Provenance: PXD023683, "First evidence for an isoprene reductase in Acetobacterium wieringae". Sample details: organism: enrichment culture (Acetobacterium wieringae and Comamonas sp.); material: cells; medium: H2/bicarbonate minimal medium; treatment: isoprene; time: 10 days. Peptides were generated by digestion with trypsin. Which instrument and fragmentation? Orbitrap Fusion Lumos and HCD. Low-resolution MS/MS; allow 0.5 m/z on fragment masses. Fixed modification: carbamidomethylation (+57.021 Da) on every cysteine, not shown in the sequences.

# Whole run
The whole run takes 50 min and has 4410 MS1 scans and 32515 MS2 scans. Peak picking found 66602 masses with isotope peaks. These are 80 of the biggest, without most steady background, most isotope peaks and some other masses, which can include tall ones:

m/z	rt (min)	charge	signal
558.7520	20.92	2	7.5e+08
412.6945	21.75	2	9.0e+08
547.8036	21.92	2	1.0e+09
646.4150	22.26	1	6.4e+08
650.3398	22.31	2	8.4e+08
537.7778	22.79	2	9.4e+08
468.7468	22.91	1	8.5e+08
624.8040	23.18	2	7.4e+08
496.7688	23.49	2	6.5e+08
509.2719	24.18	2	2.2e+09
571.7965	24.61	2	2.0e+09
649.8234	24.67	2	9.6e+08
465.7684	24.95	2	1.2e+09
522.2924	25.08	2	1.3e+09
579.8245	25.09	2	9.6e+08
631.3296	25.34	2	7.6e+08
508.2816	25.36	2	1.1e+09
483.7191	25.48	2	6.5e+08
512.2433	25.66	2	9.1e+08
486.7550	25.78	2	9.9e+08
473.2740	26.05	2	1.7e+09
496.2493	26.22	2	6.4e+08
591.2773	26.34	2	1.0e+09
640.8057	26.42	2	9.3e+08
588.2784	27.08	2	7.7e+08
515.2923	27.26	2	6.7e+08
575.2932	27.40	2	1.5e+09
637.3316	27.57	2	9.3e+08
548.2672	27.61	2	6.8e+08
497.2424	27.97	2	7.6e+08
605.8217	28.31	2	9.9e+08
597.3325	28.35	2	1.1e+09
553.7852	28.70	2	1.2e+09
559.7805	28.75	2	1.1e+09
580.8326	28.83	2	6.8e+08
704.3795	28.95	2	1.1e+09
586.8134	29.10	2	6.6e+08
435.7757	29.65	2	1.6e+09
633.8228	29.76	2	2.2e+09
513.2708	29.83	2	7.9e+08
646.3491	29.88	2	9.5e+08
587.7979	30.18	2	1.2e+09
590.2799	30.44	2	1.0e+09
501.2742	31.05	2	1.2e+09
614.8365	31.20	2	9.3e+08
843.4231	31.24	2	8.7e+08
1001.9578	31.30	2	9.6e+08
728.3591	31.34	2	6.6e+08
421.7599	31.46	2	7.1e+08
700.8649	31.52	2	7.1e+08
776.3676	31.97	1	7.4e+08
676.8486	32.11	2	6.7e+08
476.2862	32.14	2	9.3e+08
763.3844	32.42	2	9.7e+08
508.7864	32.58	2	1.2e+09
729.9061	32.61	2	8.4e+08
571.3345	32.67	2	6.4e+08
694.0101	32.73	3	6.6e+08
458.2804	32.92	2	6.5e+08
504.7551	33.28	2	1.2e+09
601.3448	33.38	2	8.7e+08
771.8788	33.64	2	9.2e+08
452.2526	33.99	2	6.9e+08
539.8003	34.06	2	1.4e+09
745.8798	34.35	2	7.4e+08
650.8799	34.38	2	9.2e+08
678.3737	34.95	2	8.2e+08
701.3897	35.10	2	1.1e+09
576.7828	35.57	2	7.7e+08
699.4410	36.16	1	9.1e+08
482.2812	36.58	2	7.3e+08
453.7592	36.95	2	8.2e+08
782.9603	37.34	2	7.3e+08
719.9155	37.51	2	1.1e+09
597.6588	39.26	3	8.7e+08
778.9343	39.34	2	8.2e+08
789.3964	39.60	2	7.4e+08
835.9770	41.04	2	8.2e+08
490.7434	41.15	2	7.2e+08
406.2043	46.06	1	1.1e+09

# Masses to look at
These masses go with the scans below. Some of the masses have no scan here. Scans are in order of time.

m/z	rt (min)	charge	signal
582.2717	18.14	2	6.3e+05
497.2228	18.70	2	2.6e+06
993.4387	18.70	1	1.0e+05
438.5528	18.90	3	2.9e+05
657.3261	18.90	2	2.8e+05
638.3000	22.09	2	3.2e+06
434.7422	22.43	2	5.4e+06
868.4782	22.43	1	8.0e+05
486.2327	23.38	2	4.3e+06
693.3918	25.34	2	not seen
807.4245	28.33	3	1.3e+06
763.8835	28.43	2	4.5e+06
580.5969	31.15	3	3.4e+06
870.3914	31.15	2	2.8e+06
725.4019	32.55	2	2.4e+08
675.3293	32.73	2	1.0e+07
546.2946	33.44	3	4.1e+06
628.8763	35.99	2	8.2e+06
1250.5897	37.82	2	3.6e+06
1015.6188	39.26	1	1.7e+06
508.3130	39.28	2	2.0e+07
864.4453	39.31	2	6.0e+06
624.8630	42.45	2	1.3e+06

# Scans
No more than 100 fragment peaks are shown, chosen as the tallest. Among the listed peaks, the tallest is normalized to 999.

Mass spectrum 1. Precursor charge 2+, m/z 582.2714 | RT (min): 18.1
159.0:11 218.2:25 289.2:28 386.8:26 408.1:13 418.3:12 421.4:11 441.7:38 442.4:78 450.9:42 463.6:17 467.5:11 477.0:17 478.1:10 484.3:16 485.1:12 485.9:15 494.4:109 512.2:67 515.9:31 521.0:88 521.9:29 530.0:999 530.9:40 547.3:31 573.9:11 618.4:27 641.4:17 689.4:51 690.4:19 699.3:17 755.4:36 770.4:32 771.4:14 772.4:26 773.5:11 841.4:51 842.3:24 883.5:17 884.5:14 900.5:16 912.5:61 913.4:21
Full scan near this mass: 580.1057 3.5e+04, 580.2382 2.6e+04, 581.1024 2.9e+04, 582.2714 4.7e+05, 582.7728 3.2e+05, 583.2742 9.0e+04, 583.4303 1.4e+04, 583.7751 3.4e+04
Assignments: none
Suggested sequence: none found

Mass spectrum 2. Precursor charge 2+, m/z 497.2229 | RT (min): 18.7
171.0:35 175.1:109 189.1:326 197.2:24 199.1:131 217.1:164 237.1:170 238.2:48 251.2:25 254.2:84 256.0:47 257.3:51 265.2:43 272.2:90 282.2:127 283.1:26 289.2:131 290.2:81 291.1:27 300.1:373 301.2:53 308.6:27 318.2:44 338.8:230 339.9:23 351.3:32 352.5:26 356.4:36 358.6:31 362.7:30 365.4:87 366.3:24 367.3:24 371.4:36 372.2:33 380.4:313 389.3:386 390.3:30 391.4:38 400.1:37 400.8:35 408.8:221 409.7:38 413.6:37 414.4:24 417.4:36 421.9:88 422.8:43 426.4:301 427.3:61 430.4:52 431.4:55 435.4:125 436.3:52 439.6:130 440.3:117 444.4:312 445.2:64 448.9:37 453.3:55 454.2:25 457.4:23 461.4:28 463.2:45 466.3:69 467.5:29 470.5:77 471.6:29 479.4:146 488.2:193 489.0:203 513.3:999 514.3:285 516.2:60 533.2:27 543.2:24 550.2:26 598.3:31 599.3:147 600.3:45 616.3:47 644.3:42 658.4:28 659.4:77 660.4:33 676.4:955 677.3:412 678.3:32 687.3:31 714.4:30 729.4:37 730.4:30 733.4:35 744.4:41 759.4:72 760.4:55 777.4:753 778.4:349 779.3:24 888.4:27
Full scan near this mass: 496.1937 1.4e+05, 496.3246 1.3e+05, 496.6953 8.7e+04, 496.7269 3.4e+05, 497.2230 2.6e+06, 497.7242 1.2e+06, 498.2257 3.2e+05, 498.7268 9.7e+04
Assignments: 175.1 y_1; 289.2 y_2; 426.4 y_3; 513.3 y_4; 676.4 y_5; 338.8 y_5++; 777.4 y_6; 389.3 y_6++; 217.1 b_2; 318.2 b_3; 272.2 y_2-NH3; 658.4 y_5-H2O; 659.4 y_5-NH3; 199.1 b_2-H2O; 300.1 b_3-H2O; 463.2 b_4-H2O; 550.2 b_5-H2O; 687.3 b_6-H2O; 189.1 a_2; 488.2 p-H2O++; 427.3 y_3 M+1; 514.3 y_4 M+1; 660.4 y_5-NH3 M+1; 677.3 y_5 M+1; 778.4 y_6 M+1
Suggested sequence: DTTYSHNR (near certain, 99%)

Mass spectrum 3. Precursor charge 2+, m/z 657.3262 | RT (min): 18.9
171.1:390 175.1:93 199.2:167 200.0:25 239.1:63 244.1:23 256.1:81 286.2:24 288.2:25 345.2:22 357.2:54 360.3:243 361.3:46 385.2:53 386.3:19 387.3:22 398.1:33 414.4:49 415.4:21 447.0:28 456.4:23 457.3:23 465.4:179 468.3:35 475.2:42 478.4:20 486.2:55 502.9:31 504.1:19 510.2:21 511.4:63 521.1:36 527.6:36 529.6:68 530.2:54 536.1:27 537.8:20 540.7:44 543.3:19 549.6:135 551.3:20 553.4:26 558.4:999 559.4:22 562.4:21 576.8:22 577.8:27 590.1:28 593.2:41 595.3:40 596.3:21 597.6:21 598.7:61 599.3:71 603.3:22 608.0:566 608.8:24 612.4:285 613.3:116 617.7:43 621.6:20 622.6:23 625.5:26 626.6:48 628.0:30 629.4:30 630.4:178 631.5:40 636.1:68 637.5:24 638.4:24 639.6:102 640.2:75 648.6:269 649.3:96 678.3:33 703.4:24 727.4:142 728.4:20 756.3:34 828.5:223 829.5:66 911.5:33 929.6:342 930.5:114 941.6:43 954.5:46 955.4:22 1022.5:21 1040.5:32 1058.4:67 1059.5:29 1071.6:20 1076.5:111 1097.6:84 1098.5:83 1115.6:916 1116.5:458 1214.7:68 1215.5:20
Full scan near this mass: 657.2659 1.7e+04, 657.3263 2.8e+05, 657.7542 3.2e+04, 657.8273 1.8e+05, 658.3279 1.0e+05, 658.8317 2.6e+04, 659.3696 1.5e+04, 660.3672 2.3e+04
Assignments: 175.1 y_1; 360.3 y_3; 612.4 y_5; 727.4 y_6; 828.5 y_7; 929.6 y_8; 465.4 y_8++; 1115.6 y_10; 558.4 y_10++; 1214.7 y_11; 608.0 y_11++; 199.2 b_2; 256.1 b_3; 385.2 b_4; 954.5 b_9; 911.5 y_8-H2O; 1040.5 y_9-H2O; 1097.6 y_10-H2O; 468.3 b_5-H2O; 171.1 a_2; 357.2 a_4; 648.6 p-H2O++; 361.3 y_3 M+1; 386.3 b_4 M+1; 613.3 y_5 M+1; 728.4 y_6 M+1; 829.5 y_7 M+1; 930.5 y_8 M+1; 955.4 b_9 M+1; 1116.5 y_10 M+1; 1215.5 y_11 M+1
Suggested sequence: VVGETTDHDGKR (near certain, 99%)

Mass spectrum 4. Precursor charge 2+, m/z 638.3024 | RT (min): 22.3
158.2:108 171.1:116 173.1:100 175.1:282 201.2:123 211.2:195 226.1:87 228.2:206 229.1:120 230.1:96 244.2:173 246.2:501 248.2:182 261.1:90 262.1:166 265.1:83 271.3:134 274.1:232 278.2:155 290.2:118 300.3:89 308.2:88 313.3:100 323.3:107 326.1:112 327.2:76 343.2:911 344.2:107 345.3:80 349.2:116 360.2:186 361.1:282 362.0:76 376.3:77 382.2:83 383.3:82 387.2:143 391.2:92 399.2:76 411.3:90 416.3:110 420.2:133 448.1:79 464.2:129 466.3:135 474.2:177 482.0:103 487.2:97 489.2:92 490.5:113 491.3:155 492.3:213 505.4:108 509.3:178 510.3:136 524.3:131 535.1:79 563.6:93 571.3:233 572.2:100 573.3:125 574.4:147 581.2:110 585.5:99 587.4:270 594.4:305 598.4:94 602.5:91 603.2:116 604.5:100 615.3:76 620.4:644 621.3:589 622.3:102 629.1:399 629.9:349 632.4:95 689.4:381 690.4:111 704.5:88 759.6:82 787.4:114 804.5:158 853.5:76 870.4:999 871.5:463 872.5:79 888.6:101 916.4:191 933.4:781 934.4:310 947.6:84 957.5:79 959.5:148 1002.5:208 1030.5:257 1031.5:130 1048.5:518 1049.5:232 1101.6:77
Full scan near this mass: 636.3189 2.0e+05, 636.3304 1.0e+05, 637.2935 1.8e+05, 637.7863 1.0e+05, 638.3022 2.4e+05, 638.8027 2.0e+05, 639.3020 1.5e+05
Assignments: 175.1 y_1; 246.2 y_2; 360.2 y_3; 489.2 y_4; 602.5 y_5; 689.4 y_6; 804.5 y_7; 933.4 y_8; 1048.5 y_9; 228.2 b_2; 343.2 b_3; 587.4 b_5; 787.4 b_7; 916.4 b_8; 1030.5 b_9; 1101.6 b_10; 211.2 b_2-NH3; 326.1 b_3-NH3; 629.1 p-H2O++; 690.4 y_6 M+1; 934.4 y_8 M+1; 1049.5 y_9 M+1
Suggested sequence: ARN[Deamidated]EDSIENAR (near certain, 99%)

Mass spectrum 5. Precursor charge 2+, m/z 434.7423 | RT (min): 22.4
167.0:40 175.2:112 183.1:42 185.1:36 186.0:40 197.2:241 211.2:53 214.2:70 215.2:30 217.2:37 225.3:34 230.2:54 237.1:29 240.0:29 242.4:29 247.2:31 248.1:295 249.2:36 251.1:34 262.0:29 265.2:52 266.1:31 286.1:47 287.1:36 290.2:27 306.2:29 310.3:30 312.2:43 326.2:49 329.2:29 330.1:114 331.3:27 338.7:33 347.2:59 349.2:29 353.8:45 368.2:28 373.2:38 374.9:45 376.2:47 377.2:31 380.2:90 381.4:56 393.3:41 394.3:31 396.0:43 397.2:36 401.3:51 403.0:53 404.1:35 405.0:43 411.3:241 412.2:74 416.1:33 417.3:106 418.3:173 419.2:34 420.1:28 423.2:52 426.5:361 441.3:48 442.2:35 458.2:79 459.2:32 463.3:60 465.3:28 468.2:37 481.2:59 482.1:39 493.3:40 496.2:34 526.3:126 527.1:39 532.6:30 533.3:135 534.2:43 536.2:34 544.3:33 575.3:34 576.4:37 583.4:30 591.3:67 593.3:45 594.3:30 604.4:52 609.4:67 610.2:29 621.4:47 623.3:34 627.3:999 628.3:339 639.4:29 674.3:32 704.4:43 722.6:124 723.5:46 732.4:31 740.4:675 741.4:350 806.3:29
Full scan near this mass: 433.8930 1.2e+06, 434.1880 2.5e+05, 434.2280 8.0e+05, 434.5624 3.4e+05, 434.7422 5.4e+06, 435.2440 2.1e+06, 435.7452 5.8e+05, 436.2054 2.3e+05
Assignments: 248.1 y_2; 411.3 y_3; 526.3 y_4; 627.3 y_5; 740.4 y_6; 458.2 b_4; 621.4 b_5; 722.6 b_6; 393.3 y_3-H2O; 225.3 b_2-NH3; 326.2 b_3-NH3; 441.3 b_4-NH3; 704.4 b_6-H2O; 214.2 a_2; 412.2 y_3 M+1; 459.2 b_4 M+1; 527.1 y_4 M+1; 628.3 y_5 M+1; 723.5 b_6 M+1; 741.4 y_6 M+1
Suggested sequence: KITDYTK (near certain, 99%)

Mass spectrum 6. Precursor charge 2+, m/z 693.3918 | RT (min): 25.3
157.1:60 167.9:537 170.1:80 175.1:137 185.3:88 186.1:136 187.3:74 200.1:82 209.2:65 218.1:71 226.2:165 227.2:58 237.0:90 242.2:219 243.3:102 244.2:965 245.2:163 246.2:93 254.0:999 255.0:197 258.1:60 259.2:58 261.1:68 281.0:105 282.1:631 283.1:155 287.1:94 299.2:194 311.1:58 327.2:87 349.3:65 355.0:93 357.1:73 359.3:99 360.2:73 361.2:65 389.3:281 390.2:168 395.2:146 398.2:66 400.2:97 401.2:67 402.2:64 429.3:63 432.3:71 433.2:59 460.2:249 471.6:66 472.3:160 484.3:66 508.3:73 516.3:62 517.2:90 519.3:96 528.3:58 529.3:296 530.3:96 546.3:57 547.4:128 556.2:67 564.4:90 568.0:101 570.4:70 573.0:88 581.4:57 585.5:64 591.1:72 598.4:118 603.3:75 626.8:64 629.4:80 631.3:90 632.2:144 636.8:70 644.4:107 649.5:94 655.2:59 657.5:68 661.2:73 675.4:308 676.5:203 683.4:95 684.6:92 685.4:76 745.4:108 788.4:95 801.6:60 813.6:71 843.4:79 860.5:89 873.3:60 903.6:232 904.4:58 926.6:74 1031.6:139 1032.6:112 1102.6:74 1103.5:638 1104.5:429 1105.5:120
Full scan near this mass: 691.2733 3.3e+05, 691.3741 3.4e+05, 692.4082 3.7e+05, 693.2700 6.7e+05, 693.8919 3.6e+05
Assignments: 218.1 y_2; 460.2 y_4; 788.4 y_7; 903.6 y_8; 1031.6 y_9; 573.0 y_10++; 242.2 b_3; 598.4 b_6; 813.6 b_8; 926.6 b_9; 200.1 y_2-H2O; 581.4 b_6-NH3; 327.2 a_4; 570.4 a_6; 657.5 a_7; 904.4 y_8 M+1; 1032.6 y_9 M+1
Suggested sequence: LGALKDSQINQAK (very likely, 90%)

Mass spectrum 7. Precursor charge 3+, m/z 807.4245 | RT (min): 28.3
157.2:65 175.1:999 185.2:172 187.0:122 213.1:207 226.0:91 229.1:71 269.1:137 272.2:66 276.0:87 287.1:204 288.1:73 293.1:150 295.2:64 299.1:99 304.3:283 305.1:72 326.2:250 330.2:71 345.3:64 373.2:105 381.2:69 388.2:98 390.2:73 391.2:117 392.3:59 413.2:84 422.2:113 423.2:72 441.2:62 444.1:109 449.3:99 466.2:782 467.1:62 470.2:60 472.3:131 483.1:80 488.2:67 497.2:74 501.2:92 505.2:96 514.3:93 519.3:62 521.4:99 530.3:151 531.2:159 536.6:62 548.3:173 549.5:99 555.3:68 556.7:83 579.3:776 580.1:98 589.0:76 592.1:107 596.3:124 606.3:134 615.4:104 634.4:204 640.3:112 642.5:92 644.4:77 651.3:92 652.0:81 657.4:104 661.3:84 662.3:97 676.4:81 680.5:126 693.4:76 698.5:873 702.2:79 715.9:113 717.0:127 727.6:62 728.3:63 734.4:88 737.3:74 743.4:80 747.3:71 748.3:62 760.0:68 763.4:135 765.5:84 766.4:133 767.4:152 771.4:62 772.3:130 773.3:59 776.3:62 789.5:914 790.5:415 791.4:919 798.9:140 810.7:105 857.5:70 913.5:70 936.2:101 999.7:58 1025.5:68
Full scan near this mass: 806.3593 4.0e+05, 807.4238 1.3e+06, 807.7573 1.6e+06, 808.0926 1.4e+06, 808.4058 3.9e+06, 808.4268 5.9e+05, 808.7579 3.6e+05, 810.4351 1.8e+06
Assignments: none
Suggested sequence: unknown

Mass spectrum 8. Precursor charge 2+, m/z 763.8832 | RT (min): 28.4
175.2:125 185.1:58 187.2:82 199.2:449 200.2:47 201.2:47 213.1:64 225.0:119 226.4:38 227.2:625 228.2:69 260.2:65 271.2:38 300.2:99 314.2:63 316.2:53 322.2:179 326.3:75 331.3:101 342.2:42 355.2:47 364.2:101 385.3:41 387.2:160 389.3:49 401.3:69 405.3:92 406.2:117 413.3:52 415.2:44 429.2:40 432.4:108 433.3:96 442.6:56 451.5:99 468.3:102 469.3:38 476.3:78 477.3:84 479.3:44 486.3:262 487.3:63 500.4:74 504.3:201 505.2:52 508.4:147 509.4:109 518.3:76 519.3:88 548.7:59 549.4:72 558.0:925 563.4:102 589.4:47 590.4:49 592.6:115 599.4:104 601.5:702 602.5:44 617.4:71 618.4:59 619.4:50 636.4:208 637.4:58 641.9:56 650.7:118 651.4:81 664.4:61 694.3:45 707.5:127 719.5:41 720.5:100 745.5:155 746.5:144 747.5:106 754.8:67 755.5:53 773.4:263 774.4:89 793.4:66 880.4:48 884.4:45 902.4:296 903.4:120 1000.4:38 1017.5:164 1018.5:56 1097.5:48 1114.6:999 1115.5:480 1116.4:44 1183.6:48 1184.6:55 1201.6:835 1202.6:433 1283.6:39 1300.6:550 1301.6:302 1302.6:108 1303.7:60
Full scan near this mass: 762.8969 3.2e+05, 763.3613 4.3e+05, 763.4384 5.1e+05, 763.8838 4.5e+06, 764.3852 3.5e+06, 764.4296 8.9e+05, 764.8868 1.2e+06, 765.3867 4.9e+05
Assignments: none
Suggested sequence: no reliable match

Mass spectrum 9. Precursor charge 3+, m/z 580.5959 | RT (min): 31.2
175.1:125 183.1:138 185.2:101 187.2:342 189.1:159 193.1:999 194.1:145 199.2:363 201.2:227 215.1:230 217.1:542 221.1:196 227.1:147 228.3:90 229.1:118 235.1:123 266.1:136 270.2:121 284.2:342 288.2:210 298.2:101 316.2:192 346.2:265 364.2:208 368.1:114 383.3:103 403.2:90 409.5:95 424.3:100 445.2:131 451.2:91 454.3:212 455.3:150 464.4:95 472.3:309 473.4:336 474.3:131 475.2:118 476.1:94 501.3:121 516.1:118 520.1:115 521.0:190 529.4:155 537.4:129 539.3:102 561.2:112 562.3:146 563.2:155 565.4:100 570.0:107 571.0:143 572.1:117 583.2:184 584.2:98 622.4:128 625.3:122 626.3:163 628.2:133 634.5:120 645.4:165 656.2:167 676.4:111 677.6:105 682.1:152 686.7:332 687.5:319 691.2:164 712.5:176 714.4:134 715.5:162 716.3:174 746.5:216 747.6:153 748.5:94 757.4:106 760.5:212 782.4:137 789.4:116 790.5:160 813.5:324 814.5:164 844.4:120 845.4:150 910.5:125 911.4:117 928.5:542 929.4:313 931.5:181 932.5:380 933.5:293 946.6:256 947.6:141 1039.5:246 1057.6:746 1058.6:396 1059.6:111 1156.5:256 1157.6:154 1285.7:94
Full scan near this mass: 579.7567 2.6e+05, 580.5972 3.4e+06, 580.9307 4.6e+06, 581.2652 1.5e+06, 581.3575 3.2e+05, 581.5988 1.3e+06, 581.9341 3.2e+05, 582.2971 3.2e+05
Assignments: 284.2 y_2; 383.3 y_3; 454.3 y_4; 583.2 y_5; 712.5 y_6; 813.5 y_7; 928.5 y_8; 1057.6 y_9; 529.4 y_9++; 1156.5 y_10; 686.7 y_12++; 760.5 y_13++; 221.1 b_2; 464.4 b_8++; 193.1 a_2; 814.5 y_7 M+1; 929.4 y_8 M+1; 1058.6 y_9 M+1; 1157.6 y_10 M+1
Suggested sequence: GYFSEVEDTEEAVHK (near certain, 99%)

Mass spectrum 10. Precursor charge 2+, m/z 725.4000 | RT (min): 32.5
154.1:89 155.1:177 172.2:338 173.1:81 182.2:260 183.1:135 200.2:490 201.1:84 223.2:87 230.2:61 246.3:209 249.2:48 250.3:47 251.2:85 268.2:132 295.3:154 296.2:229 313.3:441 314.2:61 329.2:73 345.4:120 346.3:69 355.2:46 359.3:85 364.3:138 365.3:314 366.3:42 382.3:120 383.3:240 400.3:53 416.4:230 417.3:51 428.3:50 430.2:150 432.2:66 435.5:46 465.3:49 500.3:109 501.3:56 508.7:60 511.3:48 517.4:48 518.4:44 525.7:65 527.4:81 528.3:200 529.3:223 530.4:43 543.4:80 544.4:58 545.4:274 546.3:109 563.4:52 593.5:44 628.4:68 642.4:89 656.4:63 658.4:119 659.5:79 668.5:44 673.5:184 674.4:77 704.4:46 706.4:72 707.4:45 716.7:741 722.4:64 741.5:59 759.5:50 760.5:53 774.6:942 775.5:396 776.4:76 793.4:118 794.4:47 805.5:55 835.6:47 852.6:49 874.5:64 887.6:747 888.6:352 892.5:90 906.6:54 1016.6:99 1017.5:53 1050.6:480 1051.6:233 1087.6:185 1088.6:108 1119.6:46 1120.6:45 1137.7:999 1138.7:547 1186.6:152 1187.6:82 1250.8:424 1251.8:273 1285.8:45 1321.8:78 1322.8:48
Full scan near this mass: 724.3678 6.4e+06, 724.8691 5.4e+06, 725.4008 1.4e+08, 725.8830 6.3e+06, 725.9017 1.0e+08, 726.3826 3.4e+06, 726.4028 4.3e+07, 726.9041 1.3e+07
Assignments: 246.3 y_2; 345.4 y_3; 416.4 y_4; 673.5 y_6; 774.6 y_7; 887.6 y_8; 1050.6 y_9; 1137.7 y_10; 1250.8 y_11; 1321.8 y_12; 200.2 b_2; 313.3 b_3; 400.3 b_4; 563.4 b_5; 527.4 y_5-H2O; 528.3 y_5-NH3; 656.4 y_6-NH3; 1119.6 y_10-H2O; 182.2 b_2-H2O; 295.3 b_3-H2O; 296.2 b_3-NH3; 382.3 b_4-H2O; 383.3 b_4-NH3; 658.4 b_6-H2O; 759.5 b_7-H2O; 760.5 b_7-NH3; 1016.6 b_9-H2O; 1087.6 b_10-H2O; 1186.6 b_11-H2O; 1285.8 b_12-H2O; 172.2 a_2; 545.4 y_5 or b_5-H2O; 716.7 p-H2O++; 417.3 y_4 M+1; 674.4 y_6 M+1; 775.5 y_7 M+1; 888.6 y_8 M+1; 1051.6 y_9 M+1; 1138.7 y_10 M+1; 1187.6 b_11-H2O M+1; 1251.8 y_11 M+1; 1322.8 y_12 M+1
Suggested sequence: QAISYITQEAVVK (near certain, 99%)

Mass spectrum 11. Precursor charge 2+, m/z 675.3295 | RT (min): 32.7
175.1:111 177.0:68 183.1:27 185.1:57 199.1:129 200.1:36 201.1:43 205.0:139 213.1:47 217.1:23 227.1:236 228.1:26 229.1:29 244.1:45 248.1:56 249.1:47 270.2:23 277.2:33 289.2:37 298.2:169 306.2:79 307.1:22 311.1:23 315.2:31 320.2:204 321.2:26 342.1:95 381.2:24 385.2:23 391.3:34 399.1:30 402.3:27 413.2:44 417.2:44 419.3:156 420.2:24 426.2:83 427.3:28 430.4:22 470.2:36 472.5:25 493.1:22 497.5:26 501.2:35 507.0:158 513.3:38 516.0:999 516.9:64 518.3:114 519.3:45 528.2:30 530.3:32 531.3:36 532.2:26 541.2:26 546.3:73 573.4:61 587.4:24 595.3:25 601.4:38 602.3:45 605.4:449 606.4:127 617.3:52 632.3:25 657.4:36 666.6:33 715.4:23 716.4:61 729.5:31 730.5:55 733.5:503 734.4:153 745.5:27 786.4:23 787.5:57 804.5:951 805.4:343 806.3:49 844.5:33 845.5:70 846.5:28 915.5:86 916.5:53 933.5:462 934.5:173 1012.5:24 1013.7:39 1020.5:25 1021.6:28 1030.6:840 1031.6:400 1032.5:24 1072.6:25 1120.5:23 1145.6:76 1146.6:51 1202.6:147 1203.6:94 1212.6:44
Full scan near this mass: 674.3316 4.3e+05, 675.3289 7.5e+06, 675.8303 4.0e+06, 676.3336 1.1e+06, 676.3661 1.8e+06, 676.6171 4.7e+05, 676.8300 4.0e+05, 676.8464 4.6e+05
Assignments: 175.1 y_1; 306.2 y_2; 419.3 y_3; 518.3 y_4; 605.4 y_5; 733.5 y_6; 804.5 y_7; 933.5 y_8; 1030.6 y_9; 516.0 y_9++; 1145.6 y_10; 1202.6 y_11; 205.0 b_2; 320.2 b_3; 417.2 b_4; 546.3 b_5; 617.3 b_6; 745.5 b_7; 289.2 y_2-NH3; 402.3 y_3-NH3; 587.4 y_5-H2O; 715.4 y_6-H2O; 716.4 y_6-NH3; 915.5 y_8-H2O; 507.0 y_9-H2O++; 399.1 b_4-H2O; 528.2 b_5-H2O; 420.2 y_3 M+1; 519.3 y_4 M+1; 606.4 y_5 M+1; 734.4 y_6 M+1; 805.4 y_7 M+1; 934.5 y_8 M+1; 1031.6 y_9 M+1; 1146.6 y_10 M+1; 1203.6 y_11 M+1
Suggested sequence: FGDPEAQSVLMR (near certain, 99%)

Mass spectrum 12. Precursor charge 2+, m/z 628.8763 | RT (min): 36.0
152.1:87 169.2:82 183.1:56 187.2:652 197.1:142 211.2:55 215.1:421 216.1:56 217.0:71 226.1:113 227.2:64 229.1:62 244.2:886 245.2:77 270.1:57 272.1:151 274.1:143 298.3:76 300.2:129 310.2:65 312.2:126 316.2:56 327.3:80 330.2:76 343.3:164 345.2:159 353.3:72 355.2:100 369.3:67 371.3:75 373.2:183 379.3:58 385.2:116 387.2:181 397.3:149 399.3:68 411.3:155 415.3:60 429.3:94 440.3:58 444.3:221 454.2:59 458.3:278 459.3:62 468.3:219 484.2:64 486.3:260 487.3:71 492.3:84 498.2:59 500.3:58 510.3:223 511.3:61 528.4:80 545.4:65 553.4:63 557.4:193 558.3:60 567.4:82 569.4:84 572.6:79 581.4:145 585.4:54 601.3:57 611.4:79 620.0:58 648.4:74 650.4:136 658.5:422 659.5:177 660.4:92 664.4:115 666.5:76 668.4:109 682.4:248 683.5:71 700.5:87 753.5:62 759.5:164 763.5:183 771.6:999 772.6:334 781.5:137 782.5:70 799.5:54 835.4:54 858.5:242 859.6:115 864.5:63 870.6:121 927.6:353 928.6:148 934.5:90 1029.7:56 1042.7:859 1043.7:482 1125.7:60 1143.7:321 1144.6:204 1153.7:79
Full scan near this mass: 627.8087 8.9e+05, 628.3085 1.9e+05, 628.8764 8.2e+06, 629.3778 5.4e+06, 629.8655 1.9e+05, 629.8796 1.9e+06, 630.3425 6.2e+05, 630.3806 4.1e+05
Assignments: 244.2 y_2; 343.3 y_3; 444.3 y_4; 557.4 y_5; 658.5 y_6; 771.6 y_7; 870.6 y_8; 927.6 y_9; 1042.7 y_10; 1143.7 y_11; 215.1 b_2; 330.2 b_3; 387.2 b_4; 486.3 b_5; 700.5 b_7; 226.1 y_2-H2O; 753.5 y_7-H2O; 1125.7 y_11-H2O; 197.1 b_2-H2O; 312.2 b_3-H2O; 369.3 b_4-H2O; 468.3 b_5-H2O; 581.4 b_6-H2O; 682.4 b_7-H2O; 187.2 a_2; 458.3 a_5; 620.0 p-H2O++; 487.3 b_5 M+1; 558.3 y_5 M+1; 659.5 y_6 M+1; 683.5 b_7-H2O M+1; 772.6 y_7 M+1; 928.6 y_9 M+1; 1043.7 y_10 M+1; 1144.6 y_11 M+1
Suggested sequence: LTDGVLTITVPK (near certain, 99%)

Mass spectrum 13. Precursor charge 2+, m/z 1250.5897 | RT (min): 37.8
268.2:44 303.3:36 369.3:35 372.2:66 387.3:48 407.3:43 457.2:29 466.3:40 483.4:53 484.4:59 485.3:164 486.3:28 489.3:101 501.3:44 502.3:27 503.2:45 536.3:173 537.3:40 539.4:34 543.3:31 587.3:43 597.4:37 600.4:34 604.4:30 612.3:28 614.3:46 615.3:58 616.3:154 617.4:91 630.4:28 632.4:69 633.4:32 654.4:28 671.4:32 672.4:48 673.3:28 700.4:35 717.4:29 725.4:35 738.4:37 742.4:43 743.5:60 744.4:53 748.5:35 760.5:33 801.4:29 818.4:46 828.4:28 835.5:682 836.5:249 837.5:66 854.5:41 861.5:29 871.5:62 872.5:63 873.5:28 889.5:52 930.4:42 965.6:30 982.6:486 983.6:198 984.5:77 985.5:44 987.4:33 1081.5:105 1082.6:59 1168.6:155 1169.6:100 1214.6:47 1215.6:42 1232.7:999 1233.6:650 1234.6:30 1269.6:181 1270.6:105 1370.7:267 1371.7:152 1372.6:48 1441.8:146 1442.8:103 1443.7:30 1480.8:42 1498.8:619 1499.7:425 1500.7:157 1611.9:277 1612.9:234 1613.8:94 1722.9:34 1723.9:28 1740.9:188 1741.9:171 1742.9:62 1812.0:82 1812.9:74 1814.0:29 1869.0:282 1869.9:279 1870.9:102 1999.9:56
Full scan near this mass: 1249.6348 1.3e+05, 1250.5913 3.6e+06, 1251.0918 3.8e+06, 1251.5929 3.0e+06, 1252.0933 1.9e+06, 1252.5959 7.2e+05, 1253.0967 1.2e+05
Assignments: 407.3 y_3; 536.3 y_4; 738.4 y_6; 835.5 y_7; 982.6 y_8; 1081.5 y_9; 1168.6 y_10; 1269.6 y_11; 1370.7 y_12; 1441.8 y_13; 1498.8 y_14; 1611.9 y_15; 1740.9 y_16; 1812.0 y_17; 1869.0 y_18; 387.3 b_4; 501.3 b_5; 632.4 b_6; 760.5 b_8; 889.5 b_9; 818.4 y_7-NH3; 1480.8 y_14-H2O; 1722.9 y_16-H2O; 268.2 b_3-H2O; 369.3 b_4-H2O; 483.4 b_5-H2O; 484.4 b_5-NH3; 614.3 b_6-H2O; 615.3 b_6-NH3; 671.4 b_7-H2O; 672.4 b_7-NH3; 742.4 b_8-H2O; 743.5 b_8-NH3; 871.5 b_9-H2O; 872.5 b_9-NH3; 1214.6 b_13-NH3; 604.4 a_6; 861.5 a_9; 537.3 y_4 M+1; 673.3 b_7-NH3 M+1; 836.5 y_7 M+1; 873.5 b_9-NH3 M+1; 983.6 y_8 M+1; 1082.6 y_9 M+1; 1169.6 y_10 M+1; 1215.6 b_13-NH3 M+1; 1270.6 y_11 M+1; 1371.7 y_12 M+1; 1442.8 y_13 M+1; 1499.7 y_14 M+1; 1612.9 y_15 M+1; 1741.9 y_16 M+1; 1812.9 y_17 M+1; 1869.9 y_18 M+1
Suggested sequence: ATITNMGAELGATTSVFPSDEMTR (near certain, 99%)

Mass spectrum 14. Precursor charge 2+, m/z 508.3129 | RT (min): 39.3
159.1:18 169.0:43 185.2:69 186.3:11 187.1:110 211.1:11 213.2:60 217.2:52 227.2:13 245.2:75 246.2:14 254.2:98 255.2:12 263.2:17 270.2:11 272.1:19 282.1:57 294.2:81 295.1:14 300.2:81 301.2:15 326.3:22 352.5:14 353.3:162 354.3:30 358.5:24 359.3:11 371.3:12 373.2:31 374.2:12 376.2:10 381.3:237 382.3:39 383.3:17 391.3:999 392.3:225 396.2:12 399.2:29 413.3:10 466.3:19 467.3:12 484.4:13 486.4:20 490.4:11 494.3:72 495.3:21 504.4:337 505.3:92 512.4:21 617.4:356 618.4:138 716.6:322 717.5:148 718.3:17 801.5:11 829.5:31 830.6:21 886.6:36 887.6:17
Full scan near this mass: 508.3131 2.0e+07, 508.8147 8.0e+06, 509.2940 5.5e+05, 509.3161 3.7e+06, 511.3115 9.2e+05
Assignments: 294.2 y_2; 391.3 y_3; 504.4 y_4; 617.4 y_5; 716.6 y_6; 829.5 y_7; 886.6 y_8; 187.1 b_2; 300.2 b_3; 399.2 b_4; 512.4 b_5; 373.2 y_3-H2O; 169.0 b_2-H2O; 282.1 b_3-H2O; 381.3 b_4-H2O; 494.3 b_5-H2O; 392.3 y_3 M+1; 505.3 y_4 M+1; 618.4 y_5 M+1; 717.5 y_6 M+1; 830.6 y_7 M+1; 887.6 y_8 M+1
Suggested sequence: EGIVLIPFK (near certain, 99%)

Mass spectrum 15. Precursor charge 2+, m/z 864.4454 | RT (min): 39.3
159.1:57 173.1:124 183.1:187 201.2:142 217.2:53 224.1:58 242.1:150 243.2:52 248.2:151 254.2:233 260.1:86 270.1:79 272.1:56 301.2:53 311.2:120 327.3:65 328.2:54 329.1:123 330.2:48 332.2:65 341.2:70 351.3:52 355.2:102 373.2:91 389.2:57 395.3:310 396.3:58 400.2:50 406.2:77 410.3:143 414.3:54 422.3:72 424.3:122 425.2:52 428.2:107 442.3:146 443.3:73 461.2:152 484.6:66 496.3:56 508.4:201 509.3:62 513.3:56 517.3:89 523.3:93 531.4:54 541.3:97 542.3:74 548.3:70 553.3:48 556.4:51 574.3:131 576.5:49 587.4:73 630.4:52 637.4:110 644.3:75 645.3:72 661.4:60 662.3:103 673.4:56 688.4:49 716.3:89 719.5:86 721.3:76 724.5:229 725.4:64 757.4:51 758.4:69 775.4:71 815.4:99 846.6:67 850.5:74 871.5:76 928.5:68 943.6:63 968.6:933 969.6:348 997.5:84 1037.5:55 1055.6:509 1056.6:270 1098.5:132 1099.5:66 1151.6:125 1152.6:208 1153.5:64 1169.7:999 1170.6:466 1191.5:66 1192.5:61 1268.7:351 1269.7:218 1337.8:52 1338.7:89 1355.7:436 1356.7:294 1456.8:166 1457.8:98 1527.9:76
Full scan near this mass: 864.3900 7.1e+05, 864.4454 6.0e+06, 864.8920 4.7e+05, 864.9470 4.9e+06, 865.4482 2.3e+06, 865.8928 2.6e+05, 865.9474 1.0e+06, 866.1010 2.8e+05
Assignments: 248.2 y_2; 395.3 y_3; 508.4 y_4; 637.4 y_5; 724.5 y_6; 871.5 y_7; 968.6 y_8; 1055.6 y_9; 1169.7 y_10; 1268.7 y_11; 1355.7 y_12; 1456.8 y_13; 1527.9 y_14; 201.2 b_2; 272.1 b_3; 373.2 b_4; 673.4 b_7; 1037.5 y_9-H2O; 1151.6 y_10-H2O; 1152.6 y_10-NH3; 1337.8 y_12-H2O; 1338.7 y_12-NH3; 183.1 b_2-H2O; 254.2 b_3-H2O; 355.2 b_4-H2O; 442.3 b_5-H2O; 541.3 b_6-H2O; 173.1 a_2; 531.4 a_6; 396.3 y_3 M+1; 509.3 y_4 M+1; 725.4 y_6 M+1; 969.6 y_8 M+1; 1056.6 y_9 M+1; 1153.5 y_10-NH3 M+1; 1170.6 y_10 M+1; 1269.7 y_11 M+1; 1356.7 y_12 M+1; 1457.8 y_13 M+1
Suggested sequence: LSATSVNSPFSEIFTK (near certain, 99%)

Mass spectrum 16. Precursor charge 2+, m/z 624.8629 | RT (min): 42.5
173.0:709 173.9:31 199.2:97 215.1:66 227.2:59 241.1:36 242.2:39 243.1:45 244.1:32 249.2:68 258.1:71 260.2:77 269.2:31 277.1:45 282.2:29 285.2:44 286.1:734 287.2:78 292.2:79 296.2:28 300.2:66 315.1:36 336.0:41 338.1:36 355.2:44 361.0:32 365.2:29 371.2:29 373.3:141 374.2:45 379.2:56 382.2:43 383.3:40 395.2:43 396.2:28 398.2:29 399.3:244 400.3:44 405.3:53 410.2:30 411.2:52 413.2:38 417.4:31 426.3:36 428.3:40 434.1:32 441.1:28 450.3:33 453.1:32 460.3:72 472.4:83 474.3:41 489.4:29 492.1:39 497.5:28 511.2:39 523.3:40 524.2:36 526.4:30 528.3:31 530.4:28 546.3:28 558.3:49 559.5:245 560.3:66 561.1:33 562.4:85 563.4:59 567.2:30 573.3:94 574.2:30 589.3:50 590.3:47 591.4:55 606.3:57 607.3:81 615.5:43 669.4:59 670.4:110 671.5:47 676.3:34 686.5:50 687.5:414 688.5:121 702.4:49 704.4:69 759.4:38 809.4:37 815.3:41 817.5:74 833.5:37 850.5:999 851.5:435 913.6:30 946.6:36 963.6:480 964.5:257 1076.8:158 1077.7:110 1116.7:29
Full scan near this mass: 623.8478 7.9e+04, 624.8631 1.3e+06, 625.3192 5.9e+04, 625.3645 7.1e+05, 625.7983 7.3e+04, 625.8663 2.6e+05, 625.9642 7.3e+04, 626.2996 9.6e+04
Assignments: 260.2 y_2; 373.3 y_3; 687.5 y_6; 850.5 y_7; 963.6 y_8; 1076.8 y_9; 173.0 b_2; 286.1 b_3; 399.3 b_4; 562.4 b_5; 242.2 y_2-H2O; 243.1 y_2-NH3; 669.4 y_6-H2O; 670.4 y_6-NH3; 833.5 y_7-NH3; 1116.7 y_10-NH3; 258.1 a_3; 371.2 a_4; 374.2 y_3 M+1; 400.3 b_4 M+1; 671.5 y_6-NH3 M+1; 688.5 y_6 M+1; 851.5 y_7 M+1; 964.5 y_8 M+1; 1077.7 y_9 M+1
Suggested sequence: DGILYSNILLK (near certain, 98%)

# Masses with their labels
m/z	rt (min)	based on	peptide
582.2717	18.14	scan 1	unassigned
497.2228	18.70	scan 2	DTTYSHNR
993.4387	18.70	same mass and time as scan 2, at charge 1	DTTYSHNR
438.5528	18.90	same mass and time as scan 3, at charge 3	VVGETTDHDGKR
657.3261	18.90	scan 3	VVGETTDHDGKR
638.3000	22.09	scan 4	ARN[Deamidated]EDSIENAR
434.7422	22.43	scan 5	KITDYTK
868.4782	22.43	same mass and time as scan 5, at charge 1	KITDYTK
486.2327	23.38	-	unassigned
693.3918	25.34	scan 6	LGALKDSQINQAK
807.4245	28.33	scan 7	unassigned
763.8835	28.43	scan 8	unassigned
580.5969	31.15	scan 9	GYFSEVEDTEEAVHK
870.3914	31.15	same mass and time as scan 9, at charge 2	GYFSEVEDTEEAVHK
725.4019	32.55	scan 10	QAISYITQEAVVK
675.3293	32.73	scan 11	FGDPEAQSVLMR
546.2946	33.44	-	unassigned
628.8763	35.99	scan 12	LTDGVLTITVPK
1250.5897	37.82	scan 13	ATITNMGAELGATTSVFPSDEMTR
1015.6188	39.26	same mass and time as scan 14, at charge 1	EGIVLIPFK
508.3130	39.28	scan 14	EGIVLIPFK
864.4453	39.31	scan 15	LSATSVNSPFSEIFTK
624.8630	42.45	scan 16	DGILYSNILLK